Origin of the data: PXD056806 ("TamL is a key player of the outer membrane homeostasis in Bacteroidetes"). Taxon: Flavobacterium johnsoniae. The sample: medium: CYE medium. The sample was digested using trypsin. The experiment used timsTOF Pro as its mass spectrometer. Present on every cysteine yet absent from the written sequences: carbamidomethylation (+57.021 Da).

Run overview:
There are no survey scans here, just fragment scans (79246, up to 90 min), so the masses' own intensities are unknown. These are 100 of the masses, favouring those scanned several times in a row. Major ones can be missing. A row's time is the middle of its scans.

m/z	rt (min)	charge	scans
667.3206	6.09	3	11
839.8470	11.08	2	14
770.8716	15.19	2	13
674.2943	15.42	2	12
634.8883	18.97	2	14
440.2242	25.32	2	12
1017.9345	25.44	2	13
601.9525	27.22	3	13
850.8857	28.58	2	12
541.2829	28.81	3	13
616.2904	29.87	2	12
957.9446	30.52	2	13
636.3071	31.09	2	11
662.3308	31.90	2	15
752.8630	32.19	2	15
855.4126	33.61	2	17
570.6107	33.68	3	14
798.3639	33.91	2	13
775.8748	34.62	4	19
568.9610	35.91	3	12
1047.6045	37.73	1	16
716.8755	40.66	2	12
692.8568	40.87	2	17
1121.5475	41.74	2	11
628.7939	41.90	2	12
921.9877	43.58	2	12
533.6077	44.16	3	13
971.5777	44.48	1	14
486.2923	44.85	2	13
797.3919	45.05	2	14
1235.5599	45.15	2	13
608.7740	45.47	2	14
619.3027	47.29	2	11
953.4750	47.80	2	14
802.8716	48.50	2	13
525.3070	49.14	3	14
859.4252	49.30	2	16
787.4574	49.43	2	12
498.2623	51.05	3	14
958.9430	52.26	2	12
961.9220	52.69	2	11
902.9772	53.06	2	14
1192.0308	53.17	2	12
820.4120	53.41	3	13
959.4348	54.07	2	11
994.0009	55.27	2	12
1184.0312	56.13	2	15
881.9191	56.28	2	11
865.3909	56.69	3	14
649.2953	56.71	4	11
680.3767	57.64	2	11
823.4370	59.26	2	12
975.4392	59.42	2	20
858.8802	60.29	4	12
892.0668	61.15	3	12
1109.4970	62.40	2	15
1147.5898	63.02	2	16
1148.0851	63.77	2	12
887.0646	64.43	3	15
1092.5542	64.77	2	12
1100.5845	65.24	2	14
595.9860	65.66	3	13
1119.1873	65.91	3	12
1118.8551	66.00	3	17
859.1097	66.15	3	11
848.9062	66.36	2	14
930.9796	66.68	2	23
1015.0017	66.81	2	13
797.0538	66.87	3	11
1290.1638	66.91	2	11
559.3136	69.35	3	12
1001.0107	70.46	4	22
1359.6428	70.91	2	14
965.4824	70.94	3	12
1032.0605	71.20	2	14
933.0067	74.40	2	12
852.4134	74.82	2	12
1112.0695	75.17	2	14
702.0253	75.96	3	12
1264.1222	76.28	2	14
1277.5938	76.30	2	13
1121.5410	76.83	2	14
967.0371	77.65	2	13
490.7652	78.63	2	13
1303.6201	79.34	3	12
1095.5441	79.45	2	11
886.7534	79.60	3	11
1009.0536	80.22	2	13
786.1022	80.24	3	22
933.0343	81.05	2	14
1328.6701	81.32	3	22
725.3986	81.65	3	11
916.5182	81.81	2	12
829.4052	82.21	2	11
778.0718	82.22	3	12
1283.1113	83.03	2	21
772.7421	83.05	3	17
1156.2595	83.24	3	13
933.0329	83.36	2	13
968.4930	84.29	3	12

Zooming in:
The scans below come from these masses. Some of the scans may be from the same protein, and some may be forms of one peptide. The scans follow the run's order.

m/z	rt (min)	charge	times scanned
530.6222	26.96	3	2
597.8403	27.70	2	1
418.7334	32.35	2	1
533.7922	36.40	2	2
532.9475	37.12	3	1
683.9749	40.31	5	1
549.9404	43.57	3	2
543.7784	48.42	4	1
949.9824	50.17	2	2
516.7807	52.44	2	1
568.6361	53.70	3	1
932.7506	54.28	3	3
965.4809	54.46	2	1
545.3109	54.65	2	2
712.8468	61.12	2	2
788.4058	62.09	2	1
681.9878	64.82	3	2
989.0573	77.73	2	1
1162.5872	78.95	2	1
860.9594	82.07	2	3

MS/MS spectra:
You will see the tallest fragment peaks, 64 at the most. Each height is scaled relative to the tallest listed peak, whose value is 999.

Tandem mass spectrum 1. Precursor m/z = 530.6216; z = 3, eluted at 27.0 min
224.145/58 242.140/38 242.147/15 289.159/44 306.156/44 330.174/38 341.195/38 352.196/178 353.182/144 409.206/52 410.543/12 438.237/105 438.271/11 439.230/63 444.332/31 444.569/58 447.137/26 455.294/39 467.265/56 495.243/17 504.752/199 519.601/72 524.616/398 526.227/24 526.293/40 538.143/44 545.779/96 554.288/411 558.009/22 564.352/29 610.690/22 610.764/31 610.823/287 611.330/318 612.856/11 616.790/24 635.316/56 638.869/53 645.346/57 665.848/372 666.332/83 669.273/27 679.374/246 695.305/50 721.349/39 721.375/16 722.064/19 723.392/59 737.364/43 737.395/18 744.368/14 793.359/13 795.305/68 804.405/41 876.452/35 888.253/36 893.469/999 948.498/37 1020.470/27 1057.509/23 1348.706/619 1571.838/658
What each peak is: 289.16 [y2], 341.20 [y5^2], 893.47 [y7], 504.75 [y8^2], 554.29 [y9^2], 610.82 [y10^2], 1348.71 [y11], 242.15 [b2], 876.45 [y7-NH3], 438.24 [y7-H2O^2], 545.78 [y9-NH3^2], 665.85 [y11-H2O^2], 666.33 [y11-NH3^2], 352.20 [b3-H2O], 353.18 [b3-NH3], 564.35 [b5-H2O], 679.37 [b6-H2O], 524.62 [p-H2O^3], 611.33 [y10^2 13C]
Likeliest peptide: QLQIVDPDRHVNR
Confidence: confident

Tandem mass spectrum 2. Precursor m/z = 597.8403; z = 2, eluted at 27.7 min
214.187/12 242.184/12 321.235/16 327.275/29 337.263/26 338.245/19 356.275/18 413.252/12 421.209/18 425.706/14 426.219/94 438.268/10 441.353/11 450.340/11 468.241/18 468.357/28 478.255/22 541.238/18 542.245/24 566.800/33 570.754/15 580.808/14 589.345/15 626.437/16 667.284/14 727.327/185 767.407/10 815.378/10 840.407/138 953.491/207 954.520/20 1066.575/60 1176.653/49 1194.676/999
What each peak is: 426.22 [y3], 541.24 [y4], 727.33 [y5], 840.41 [y6], 953.49 [y7], 1066.58 [y8], 242.18 [b2], 468.36 [b4], 468.24 [y7-H2O^2], 337.26 [b3-H2O], 338.25 [b3-NH3], 450.34 [b4-H2O], 327.28 [a3], 1194.68 [p], 413.25 [internal-IIW]
Likeliest peptide: KIIIWDHNR
Confidence: confident

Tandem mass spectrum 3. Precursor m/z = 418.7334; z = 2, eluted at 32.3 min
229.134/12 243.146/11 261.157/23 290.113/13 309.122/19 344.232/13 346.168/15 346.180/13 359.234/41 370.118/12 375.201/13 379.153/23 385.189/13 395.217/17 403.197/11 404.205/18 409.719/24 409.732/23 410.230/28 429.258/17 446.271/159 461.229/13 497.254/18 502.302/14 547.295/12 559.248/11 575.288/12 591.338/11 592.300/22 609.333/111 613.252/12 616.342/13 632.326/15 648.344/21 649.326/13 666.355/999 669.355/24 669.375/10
What each peak is: 359.23 [y3], 446.27 [y4], 609.33 [y5], 666.36 [y6], 229.13 [y2-NH3], 592.30 [y5-NH3], 648.34 [y6-H2O], 649.33 [y6-NH3], 409.73 [p-H2O^2], 410.23 [p-NH3^2]
Likeliest peptide: GIGYSLAR
Confidence: confident

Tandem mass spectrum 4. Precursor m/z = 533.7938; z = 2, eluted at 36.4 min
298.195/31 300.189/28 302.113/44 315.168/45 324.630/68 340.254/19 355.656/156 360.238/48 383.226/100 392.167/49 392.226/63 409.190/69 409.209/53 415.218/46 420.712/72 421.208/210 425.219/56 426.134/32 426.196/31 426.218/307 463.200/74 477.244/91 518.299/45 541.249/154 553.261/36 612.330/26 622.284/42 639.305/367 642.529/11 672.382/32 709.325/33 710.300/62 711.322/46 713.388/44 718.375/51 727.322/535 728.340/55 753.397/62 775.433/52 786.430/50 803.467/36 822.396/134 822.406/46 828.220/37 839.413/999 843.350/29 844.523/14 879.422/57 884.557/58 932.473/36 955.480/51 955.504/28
Compared with scan 2, this peptide measures about 128.09 Da lighter. The peaks in common include that scan's y3, y4 and y5.
What each peak is: 426.22 [y3], 541.25 [y4], 727.32 [y5], 420.71 [y6^2], 477.24 [y7^2], 340.25 [b3], 409.19 [y3-NH3], 709.33 [y5-H2O], 710.30 [y5-NH3], 355.66 [y5-NH3^2], 822.40 [y6-H2O]
Likeliest peptide: IIIWDHNR
Confidence: confident

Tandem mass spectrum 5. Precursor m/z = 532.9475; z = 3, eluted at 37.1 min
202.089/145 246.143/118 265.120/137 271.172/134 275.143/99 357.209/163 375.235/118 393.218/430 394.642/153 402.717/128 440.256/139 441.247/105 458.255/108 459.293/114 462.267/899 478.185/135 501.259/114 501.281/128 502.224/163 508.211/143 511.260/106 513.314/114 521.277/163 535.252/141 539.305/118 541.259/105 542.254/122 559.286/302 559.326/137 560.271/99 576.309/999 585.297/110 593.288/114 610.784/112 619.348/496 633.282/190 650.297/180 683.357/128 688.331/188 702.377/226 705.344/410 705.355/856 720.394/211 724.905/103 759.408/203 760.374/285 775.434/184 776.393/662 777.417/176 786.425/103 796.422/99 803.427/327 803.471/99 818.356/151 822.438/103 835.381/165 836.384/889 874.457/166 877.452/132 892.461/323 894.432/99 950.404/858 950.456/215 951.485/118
What each peak is: 375.24 [y3], 462.27 [y4], 576.31 [y5], 705.36 [y6], 776.39 [y7], 877.45 [y8], 357.21 [b3], 619.35 [b5], 720.39 [b6], 892.46 [b8], 511.26 [b9^2], 271.17 [y2-NH3], 559.29 [y5-NH3], 688.33 [y6-NH3], 702.38 [b6-H2O], 803.43 [b7-H2O], 402.72 [b7-NH3^2], 874.46 [b8-H2O], 265.12 [internal-YT]
Likeliest peptide: KLDVYTTAENSSLR
Confidence: confident

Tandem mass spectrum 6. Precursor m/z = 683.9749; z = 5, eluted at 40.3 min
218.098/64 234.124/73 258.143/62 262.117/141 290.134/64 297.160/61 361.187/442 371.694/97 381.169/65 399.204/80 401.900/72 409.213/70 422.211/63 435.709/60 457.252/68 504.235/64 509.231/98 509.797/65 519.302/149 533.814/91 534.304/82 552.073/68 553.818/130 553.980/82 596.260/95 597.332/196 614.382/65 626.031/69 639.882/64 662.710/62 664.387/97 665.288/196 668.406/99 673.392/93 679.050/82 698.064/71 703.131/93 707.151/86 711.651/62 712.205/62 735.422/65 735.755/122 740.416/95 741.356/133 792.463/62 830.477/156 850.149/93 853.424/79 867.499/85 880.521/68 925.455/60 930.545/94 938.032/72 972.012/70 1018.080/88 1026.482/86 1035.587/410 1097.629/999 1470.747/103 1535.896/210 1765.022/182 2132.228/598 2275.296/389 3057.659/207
What each peak is: 830.48 [y8], 1097.63 [y11], 1535.90 [y16], 1765.02 [y18], 1018.08 [y21^2], 679.05 [y21^3], 2132.23 [y22], 262.12 [b2], 361.19 [b3], 741.36 [b7], 597.33 [y6-H2O], 639.88 [y13-H2O^2], 938.03 [y19-H2O^2], 234.12 [a2], 258.14 [internal-SVA], 509.23 [internal-PDPAQ]
Likeliest peptide: NFVPDPAQSSVAAPAAQTKPAAAKPAVSKPAAQTK
Confidence: fairly confident

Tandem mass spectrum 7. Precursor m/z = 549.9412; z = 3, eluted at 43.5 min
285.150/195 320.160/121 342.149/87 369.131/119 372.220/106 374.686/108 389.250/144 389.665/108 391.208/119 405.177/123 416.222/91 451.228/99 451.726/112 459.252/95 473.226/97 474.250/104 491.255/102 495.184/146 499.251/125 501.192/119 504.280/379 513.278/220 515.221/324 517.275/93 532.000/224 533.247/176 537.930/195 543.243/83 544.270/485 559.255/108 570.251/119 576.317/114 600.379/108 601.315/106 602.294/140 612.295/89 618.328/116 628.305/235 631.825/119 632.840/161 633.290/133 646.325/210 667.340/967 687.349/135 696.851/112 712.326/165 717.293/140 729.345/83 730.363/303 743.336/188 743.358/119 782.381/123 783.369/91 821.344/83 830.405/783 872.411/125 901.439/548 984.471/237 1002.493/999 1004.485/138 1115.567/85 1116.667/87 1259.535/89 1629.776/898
What each peak is: 389.25 [y3], 504.28 [y4], 667.34 [y5], 830.41 [y6], 901.44 [y7], 451.23 [y7^2], 1002.49 [y8], 1115.57 [y9], 631.83 [y10^2], 646.33 [b5], 1259.54 [b10], 372.22 [y3-NH3], 984.47 [y8-H2O], 687.35 [y11-H2O^2], 515.22 [b4-H2O], 628.31 [b5-H2O], 729.35 [b6-H2O], 618.33 [a5], 544.27 [p-NH3^3], 405.18 [internal-QEF], 451.73 [y7^2 13C]
Likeliest peptide: QQEFLTAYYDKNK
Confidence: confident

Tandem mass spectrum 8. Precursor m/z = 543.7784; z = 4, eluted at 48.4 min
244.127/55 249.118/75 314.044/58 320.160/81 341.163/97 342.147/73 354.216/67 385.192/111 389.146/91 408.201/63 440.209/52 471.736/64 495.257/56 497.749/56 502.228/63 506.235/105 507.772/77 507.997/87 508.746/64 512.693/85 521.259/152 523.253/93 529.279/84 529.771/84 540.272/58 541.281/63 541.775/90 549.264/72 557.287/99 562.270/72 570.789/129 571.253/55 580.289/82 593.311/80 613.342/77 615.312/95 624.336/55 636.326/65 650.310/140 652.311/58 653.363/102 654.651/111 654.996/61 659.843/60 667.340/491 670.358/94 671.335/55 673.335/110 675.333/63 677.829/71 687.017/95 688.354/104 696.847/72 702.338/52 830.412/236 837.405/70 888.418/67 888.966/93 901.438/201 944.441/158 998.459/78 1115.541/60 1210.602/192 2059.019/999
Relative to scan 7, the neutral mass is about 524.28 Da heavier. Shared peaks include that scan's y5, y6 and y7.
What each peak is: 667.34 [y5], 830.41 [y6], 901.44 [y7], 654.65 [y16^3], 2059.02 [y17], 687.02 [y17^3], 653.36 [b6], 529.28 [b9^2], 636.33 [b11^2], 244.13 [y2-NH3], 650.31 [y5-NH3]
Likeliest peptide: LPADKQQEFLTAYYDKNK
Confidence: fairly confident

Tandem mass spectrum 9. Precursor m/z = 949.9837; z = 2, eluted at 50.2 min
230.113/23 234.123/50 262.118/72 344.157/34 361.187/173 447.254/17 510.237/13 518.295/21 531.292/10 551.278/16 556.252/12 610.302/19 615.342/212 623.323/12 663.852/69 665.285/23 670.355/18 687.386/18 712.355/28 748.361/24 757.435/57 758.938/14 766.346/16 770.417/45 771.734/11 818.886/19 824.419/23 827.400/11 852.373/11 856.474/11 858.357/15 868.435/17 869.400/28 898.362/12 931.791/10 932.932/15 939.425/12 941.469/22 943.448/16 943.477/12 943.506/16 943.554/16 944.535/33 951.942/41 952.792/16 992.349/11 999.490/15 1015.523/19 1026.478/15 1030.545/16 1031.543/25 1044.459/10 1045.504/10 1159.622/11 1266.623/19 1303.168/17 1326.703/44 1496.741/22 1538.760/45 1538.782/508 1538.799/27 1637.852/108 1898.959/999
Relative to scan 6, this peptide measures about 1516.89 Da lighter. Recurring here: that scan's b2 and b3. Moved by the same mass: scan 6's y22 to 615.34 (y6 here).
What each peak is: 447.25 [y4], 518.30 [y5], 615.34 [y6], 757.44 [y8], 856.47 [y9], 943.51 [y10], 1030.55 [y11], 1326.70 [y14], 663.85 [y14^2], 1538.78 [y16], 1637.85 [y17], 262.12 [b2], 361.19 [b3], 869.40 [b8], 712.36 [y15-H2O^2], 344.16 [b3-NH3], 852.37 [b8-NH3], 939.43 [b9-NH3], 1266.62 [b13-H2O], 234.12 [a2], 941.47 [p-NH3^2], 1898.96 [p], 230.11 [internal-QT]
Likeliest peptide: NFVPDPAQSSVAAPAAQTK
Confidence: confident

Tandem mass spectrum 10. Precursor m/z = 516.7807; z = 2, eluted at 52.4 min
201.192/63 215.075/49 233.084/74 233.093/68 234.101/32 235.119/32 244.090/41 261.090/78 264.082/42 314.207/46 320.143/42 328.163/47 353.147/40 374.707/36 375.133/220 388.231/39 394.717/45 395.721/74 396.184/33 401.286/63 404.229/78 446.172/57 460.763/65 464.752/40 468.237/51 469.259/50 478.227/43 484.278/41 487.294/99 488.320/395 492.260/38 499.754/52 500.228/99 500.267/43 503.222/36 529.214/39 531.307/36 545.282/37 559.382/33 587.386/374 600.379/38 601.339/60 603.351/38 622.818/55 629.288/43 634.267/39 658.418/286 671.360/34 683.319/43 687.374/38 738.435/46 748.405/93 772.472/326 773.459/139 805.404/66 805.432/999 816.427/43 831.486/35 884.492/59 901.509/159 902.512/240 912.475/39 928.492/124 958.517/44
What each peak is: 401.29 [y3], 488.32 [y4], 587.39 [y5], 658.42 [y6], 772.47 [y7], 901.51 [y8], 261.09 [b2], 375.13 [b3], 446.17 [b4], 884.49 [y8-NH3], 233.09 [a2], 314.21 [internal-SLL]
Likeliest peptide: MENAVSLLR
Confidence: confident

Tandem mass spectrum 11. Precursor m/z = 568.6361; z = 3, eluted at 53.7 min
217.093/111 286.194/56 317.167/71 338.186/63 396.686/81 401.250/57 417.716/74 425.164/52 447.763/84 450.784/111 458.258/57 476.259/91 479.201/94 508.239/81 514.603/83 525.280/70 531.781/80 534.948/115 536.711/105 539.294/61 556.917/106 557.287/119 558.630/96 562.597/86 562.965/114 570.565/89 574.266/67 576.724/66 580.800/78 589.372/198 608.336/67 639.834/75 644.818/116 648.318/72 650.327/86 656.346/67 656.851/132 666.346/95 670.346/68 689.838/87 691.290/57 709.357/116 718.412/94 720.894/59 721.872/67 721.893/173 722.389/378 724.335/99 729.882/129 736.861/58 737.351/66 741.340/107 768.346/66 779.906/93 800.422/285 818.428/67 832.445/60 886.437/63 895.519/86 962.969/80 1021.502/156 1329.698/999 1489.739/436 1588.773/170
What each peak is: 589.37 [y6], 718.41 [y7], 832.45 [y8], 1329.70 [y13], 721.89 [y14^2], 401.25 [y4-H2O], 656.35 [y13-H2O^2], 656.85 [y13-NH3^2], 562.97 [p-NH3^3]
Likeliest peptide: NFLGPTLENEGLGSKK
Confidence: fairly confident

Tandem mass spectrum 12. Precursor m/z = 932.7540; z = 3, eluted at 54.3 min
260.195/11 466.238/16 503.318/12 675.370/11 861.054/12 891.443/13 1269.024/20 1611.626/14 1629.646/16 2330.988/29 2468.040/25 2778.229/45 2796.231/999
What each peak is: 260.20 [y2], 503.32 [y4], 675.37 [y6], 891.44 [y8], 2330.99 [y20], 2468.04 [y21], 861.05 [y22^3], 466.24 [b4], 1629.65 [b14], 1269.02 [b22^2], 1611.63 [b14-H2O], 2796.23 [p]
Likeliest peptide: TNIHSCDFSSESYTYISEGDKDLK
Confidence: fairly confident

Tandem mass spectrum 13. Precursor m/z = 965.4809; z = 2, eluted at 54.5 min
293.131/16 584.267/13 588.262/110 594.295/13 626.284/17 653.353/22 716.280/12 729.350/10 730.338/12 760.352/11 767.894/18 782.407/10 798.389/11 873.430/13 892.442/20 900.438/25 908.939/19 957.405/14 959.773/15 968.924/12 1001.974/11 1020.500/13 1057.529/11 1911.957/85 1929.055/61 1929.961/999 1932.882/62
What each peak is: 588.26 [y4], 760.35 [y6], 873.43 [y7], 1020.50 [y8], 908.94 [y15^2], 653.35 [b6], 1057.53 [b9], 892.44 [b15^2], 900.44 [y15-NH3^2], 1929.96 [p]
Likeliest peptide: LPADKQQEFLTAYYDK
Confidence: fairly confident

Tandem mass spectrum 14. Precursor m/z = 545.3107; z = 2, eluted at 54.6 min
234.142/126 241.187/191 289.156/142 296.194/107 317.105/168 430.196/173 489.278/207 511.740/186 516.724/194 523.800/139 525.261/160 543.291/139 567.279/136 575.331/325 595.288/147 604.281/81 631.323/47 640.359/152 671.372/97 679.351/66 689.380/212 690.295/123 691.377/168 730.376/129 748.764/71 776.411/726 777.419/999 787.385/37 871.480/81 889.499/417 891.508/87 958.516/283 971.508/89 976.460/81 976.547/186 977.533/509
What each peak is: 234.14 [y2], 575.33 [y5], 689.38 [y6], 776.41 [y7], 889.50 [y8], 976.55 [y9], 671.37 [y6-H2O], 871.48 [y8-H2O], 958.52 [y9-H2O], 296.19 [b3-H2O]
Likeliest peptide: LSISNDLISK
Confidence: tentative
Not ruled out: LSLSNDLISK [tentative]
I/L variants: identical fragment masses.

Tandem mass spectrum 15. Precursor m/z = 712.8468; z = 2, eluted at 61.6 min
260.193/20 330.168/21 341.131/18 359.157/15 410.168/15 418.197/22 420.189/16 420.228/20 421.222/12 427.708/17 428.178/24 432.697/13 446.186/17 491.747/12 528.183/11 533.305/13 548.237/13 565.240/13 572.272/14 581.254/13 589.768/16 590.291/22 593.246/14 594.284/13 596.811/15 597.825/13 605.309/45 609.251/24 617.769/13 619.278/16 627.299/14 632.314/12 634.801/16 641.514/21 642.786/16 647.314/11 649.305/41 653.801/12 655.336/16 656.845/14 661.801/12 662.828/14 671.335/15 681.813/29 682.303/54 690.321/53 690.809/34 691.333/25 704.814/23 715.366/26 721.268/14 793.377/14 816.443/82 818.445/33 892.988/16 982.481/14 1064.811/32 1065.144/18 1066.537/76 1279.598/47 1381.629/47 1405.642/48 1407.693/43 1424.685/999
What each peak is: 260.19 [y2], 420.23 [y3], 533.31 [y4], 816.44 [y6], 1066.54 [y8], 597.83 [y9^2], 655.34 [y10^2], 359.16 [b3], 446.19 [b4], 609.25 [b5], 428.18 [b4-H2O], 581.25 [a5], 1424.69 [p]
Likeliest peptide: DDKSYPWICIK
Confidence: fairly confident

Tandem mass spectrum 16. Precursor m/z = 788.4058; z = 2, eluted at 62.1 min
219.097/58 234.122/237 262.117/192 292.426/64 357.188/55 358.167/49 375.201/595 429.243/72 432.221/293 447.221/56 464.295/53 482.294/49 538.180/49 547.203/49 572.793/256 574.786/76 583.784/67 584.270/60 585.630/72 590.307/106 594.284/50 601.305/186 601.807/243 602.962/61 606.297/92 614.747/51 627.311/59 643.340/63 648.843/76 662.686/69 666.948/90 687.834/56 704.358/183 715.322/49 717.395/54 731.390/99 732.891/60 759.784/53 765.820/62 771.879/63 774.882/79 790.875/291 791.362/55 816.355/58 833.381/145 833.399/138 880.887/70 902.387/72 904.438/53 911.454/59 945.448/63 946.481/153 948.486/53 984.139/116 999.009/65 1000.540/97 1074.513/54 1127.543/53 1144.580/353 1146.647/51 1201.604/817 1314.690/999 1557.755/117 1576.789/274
What each peak is: 590.31 [y6], 704.36 [y7], 833.40 [y8], 946.48 [y9], 1144.58 [y11], 572.79 [y11^2], 1201.60 [y12], 601.31 [y12^2], 1314.69 [y13], 731.39 [y14^2], 262.12 [b2], 375.20 [b3], 432.22 [b4], 1127.54 [y11-NH3], 648.84 [y13-H2O^2], 357.19 [b3-H2O], 234.12 [a2], 601.81 [y12^2 13C]
Likeliest peptide: NFLGPTLENEGLGSK
Confidence: confident

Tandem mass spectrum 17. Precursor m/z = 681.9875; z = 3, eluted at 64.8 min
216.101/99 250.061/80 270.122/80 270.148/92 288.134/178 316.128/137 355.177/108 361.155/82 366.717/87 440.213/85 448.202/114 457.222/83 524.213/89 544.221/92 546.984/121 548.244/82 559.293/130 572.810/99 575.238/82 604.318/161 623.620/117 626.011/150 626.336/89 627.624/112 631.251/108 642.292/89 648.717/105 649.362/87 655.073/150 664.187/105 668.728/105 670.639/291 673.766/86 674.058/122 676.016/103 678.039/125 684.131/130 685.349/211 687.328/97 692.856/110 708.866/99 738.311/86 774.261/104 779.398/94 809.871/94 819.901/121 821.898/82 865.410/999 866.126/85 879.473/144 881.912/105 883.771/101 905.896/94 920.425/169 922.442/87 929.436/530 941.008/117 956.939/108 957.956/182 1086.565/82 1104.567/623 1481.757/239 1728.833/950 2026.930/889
What each peak is: 1104.57 [y9], 1481.76 [y12], 1728.83 [y14], 929.44 [y15^2], 316.13 [b2], 1086.57 [y9-H2O], 920.43 [y15-H2O^2], 288.13 [a2], 361.16 [internal-SCI], 524.21 [internal-SCIY], 548.24 [internal-ERDF]
Likeliest peptide: WESCIYTPEAERDFLK
Confidence: fairly confident

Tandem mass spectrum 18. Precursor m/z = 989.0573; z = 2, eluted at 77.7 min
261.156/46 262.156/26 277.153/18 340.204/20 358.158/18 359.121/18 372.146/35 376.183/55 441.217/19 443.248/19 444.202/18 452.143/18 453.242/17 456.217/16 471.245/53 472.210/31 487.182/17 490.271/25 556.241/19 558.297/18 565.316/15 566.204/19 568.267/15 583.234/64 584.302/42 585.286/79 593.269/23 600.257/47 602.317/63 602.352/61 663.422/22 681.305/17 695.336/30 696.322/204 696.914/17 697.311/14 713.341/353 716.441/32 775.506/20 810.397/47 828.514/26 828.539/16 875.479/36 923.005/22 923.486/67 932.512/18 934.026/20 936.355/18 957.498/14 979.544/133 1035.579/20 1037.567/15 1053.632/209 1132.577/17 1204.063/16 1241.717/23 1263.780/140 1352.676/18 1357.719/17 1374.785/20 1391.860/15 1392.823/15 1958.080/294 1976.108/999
What each peak is: 261.16 [y3], 376.18 [y4], 602.35 [y6], 828.51 [y8], 1053.63 [y10], 1263.78 [y12], 875.48 [y16^2], 471.25 [b4], 585.29 [b5], 713.34 [b6], 810.40 [b7], 923.49 [b8], 1374.79 [b12], 923.01 [y17-H2O^2], 453.24 [b4-H2O], 568.27 [b5-NH3], 695.34 [b6-H2O], 696.32 [b6-NH3], 1357.72 [b12-NH3], 443.25 [a4], 979.54 [p-H2O^2], 1976.11 [p], 358.16 [internal-LDE], 359.12 [internal-DEN], 487.18 [internal-DENQ]
Likeliest peptide: LLDENQPLPQLIIIDGGK with an M+1 precursor
Confidence: fairly confident

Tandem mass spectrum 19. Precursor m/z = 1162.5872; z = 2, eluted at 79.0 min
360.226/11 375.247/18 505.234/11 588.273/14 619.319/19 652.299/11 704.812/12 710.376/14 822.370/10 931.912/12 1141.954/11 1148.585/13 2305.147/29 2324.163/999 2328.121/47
What each peak is: 619.32 [y5], 822.37 [b7], 1148.59 [b11], 2324.16 [p]
Likeliest peptide: DNNDILHGGVLLPEFAQSWAK
Confidence: tentative

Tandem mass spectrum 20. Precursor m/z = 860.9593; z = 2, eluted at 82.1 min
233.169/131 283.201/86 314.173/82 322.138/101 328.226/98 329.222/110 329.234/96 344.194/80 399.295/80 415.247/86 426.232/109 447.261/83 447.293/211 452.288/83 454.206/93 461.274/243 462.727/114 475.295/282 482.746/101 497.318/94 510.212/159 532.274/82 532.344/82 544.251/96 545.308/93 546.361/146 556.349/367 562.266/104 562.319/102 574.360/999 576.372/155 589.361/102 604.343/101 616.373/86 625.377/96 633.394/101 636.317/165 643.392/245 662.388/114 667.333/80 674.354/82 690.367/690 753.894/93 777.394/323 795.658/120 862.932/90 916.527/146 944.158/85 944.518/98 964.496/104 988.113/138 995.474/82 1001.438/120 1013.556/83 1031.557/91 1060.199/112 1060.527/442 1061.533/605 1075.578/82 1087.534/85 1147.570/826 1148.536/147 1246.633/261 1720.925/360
What each peak is: 690.37 [y6], 777.39 [y7], 1060.53 [y9], 1147.57 [y10], 1246.63 [y11], 753.89 [y13^2], 328.23 [b3], 475.30 [b4], 574.36 [b5], 944.52 [b8], 1031.56 [b9], 556.35 [b5-H2O], 643.39 [b6-H2O], 1013.56 [b9-H2O], 916.53 [a8], 447.26 [internal-LFVS], 461.27 [internal-TLFV], 636.32 [internal-PWSPPA]
Likeliest peptide: LTLFVSPWSPPAFMK
Confidence: confident

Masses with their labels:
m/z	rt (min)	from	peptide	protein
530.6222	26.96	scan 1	QLQIVDPDRHVNR	uvrC
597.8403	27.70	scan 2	KIIIWDHNR	Candidate beta-glycosidase Glycoside hydrolase family 30 (A5FJM1)
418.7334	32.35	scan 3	GIGYSLAR	Candidate beta-glycosidase Glycoside hydrolase family 30 (A5FJM1)
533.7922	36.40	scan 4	IIIWDHNR	Candidate beta-glycosidase Glycoside hydrolase family 30 (A5FJM1)
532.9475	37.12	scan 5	KLDVYTTAENSSLR	Candidate beta-glycosidase Glycoside hydrolase family 30 (A5FJM1)
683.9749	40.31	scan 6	NFVPDPAQSSVAAPAAQTKPAAAKPAVSKPAAQTK	gldI
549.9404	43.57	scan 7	QQEFLTAYYDKNK	Candidate beta-glycosidase Glycoside hydrolase family 30 (A5FJM1)
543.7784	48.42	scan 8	LPADKQQEFLTAYYDKNK	Candidate beta-glycosidase Glycoside hydrolase family 30 (A5FJM1)
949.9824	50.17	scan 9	NFVPDPAQSSVAAPAAQTK	gldI
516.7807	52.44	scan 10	MENAVSLLR	Periplasmic beta-glucosidase (A5FE32)
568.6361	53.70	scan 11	NFLGPTLENEGLGSKK	Candidate beta-glycosidase Glycoside hydrolase family 30 (A5FJM1)
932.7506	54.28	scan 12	TNIHSCDFSSESYTYISEGDKDLK	Candidate beta-glycosidase Glycoside hydrolase family 30 (A5FJM1)
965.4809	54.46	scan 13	LPADKQQEFLTAYYDK	Candidate beta-glycosidase Glycoside hydrolase family 30 (A5FJM1)
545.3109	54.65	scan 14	LSISNDLISK (I or L uncertain)	Candidate beta-glycosidase Glycoside hydrolase family 30 (A5FJM1)
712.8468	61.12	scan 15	DDKSYPWICIK	uvrC
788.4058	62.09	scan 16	NFLGPTLENEGLGSK	Candidate beta-glycosidase Glycoside hydrolase family 30 (A5FJM1)
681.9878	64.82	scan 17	WESCIYTPEAERDFLK	Candidate beta-glycosidase Glycoside hydrolase family 30 (A5FJM1)
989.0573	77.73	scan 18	LLDENQPLPQLIIIDGGK with an M+1 precursor	uvrC
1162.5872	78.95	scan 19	DNNDILHGGVLLPEFAQSWAK (uncertain)	Candidate beta-glycosidase Glycoside hydrolase family 30 (A5FJM1), if the peptide is right
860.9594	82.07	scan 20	LTLFVSPWSPPAFMK	Candidate beta-glycosidase Glycoside hydrolase family 30 (A5FJM1)

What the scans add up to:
- Scans 1, 15 and 18: 3 peptides of UvrABC system protein C (uvrC, A5FM03). These scans cover residues 97-107, 361-373 and 449-466 of its 597 residues.
- Scans 2, 3, 4, 5, 7, 8, 11, 12, 13, 14, 16, 17 and 20: 13 peptides of Candidate beta-glycosidase Glycoside hydrolase family 30 (Fjoh_1563, A5FJM1). These scans cover residues 38-61, 100-149, 175-189 and 241-280 of its 487 residues. Scan 19 may belong here too.
- Scans 6 and 9: 2 peptides of Peptidyl-prolyl cis-trans isomerase (gldI, Q8KRN4). These scans cover residues 178-212 of its 218 residues.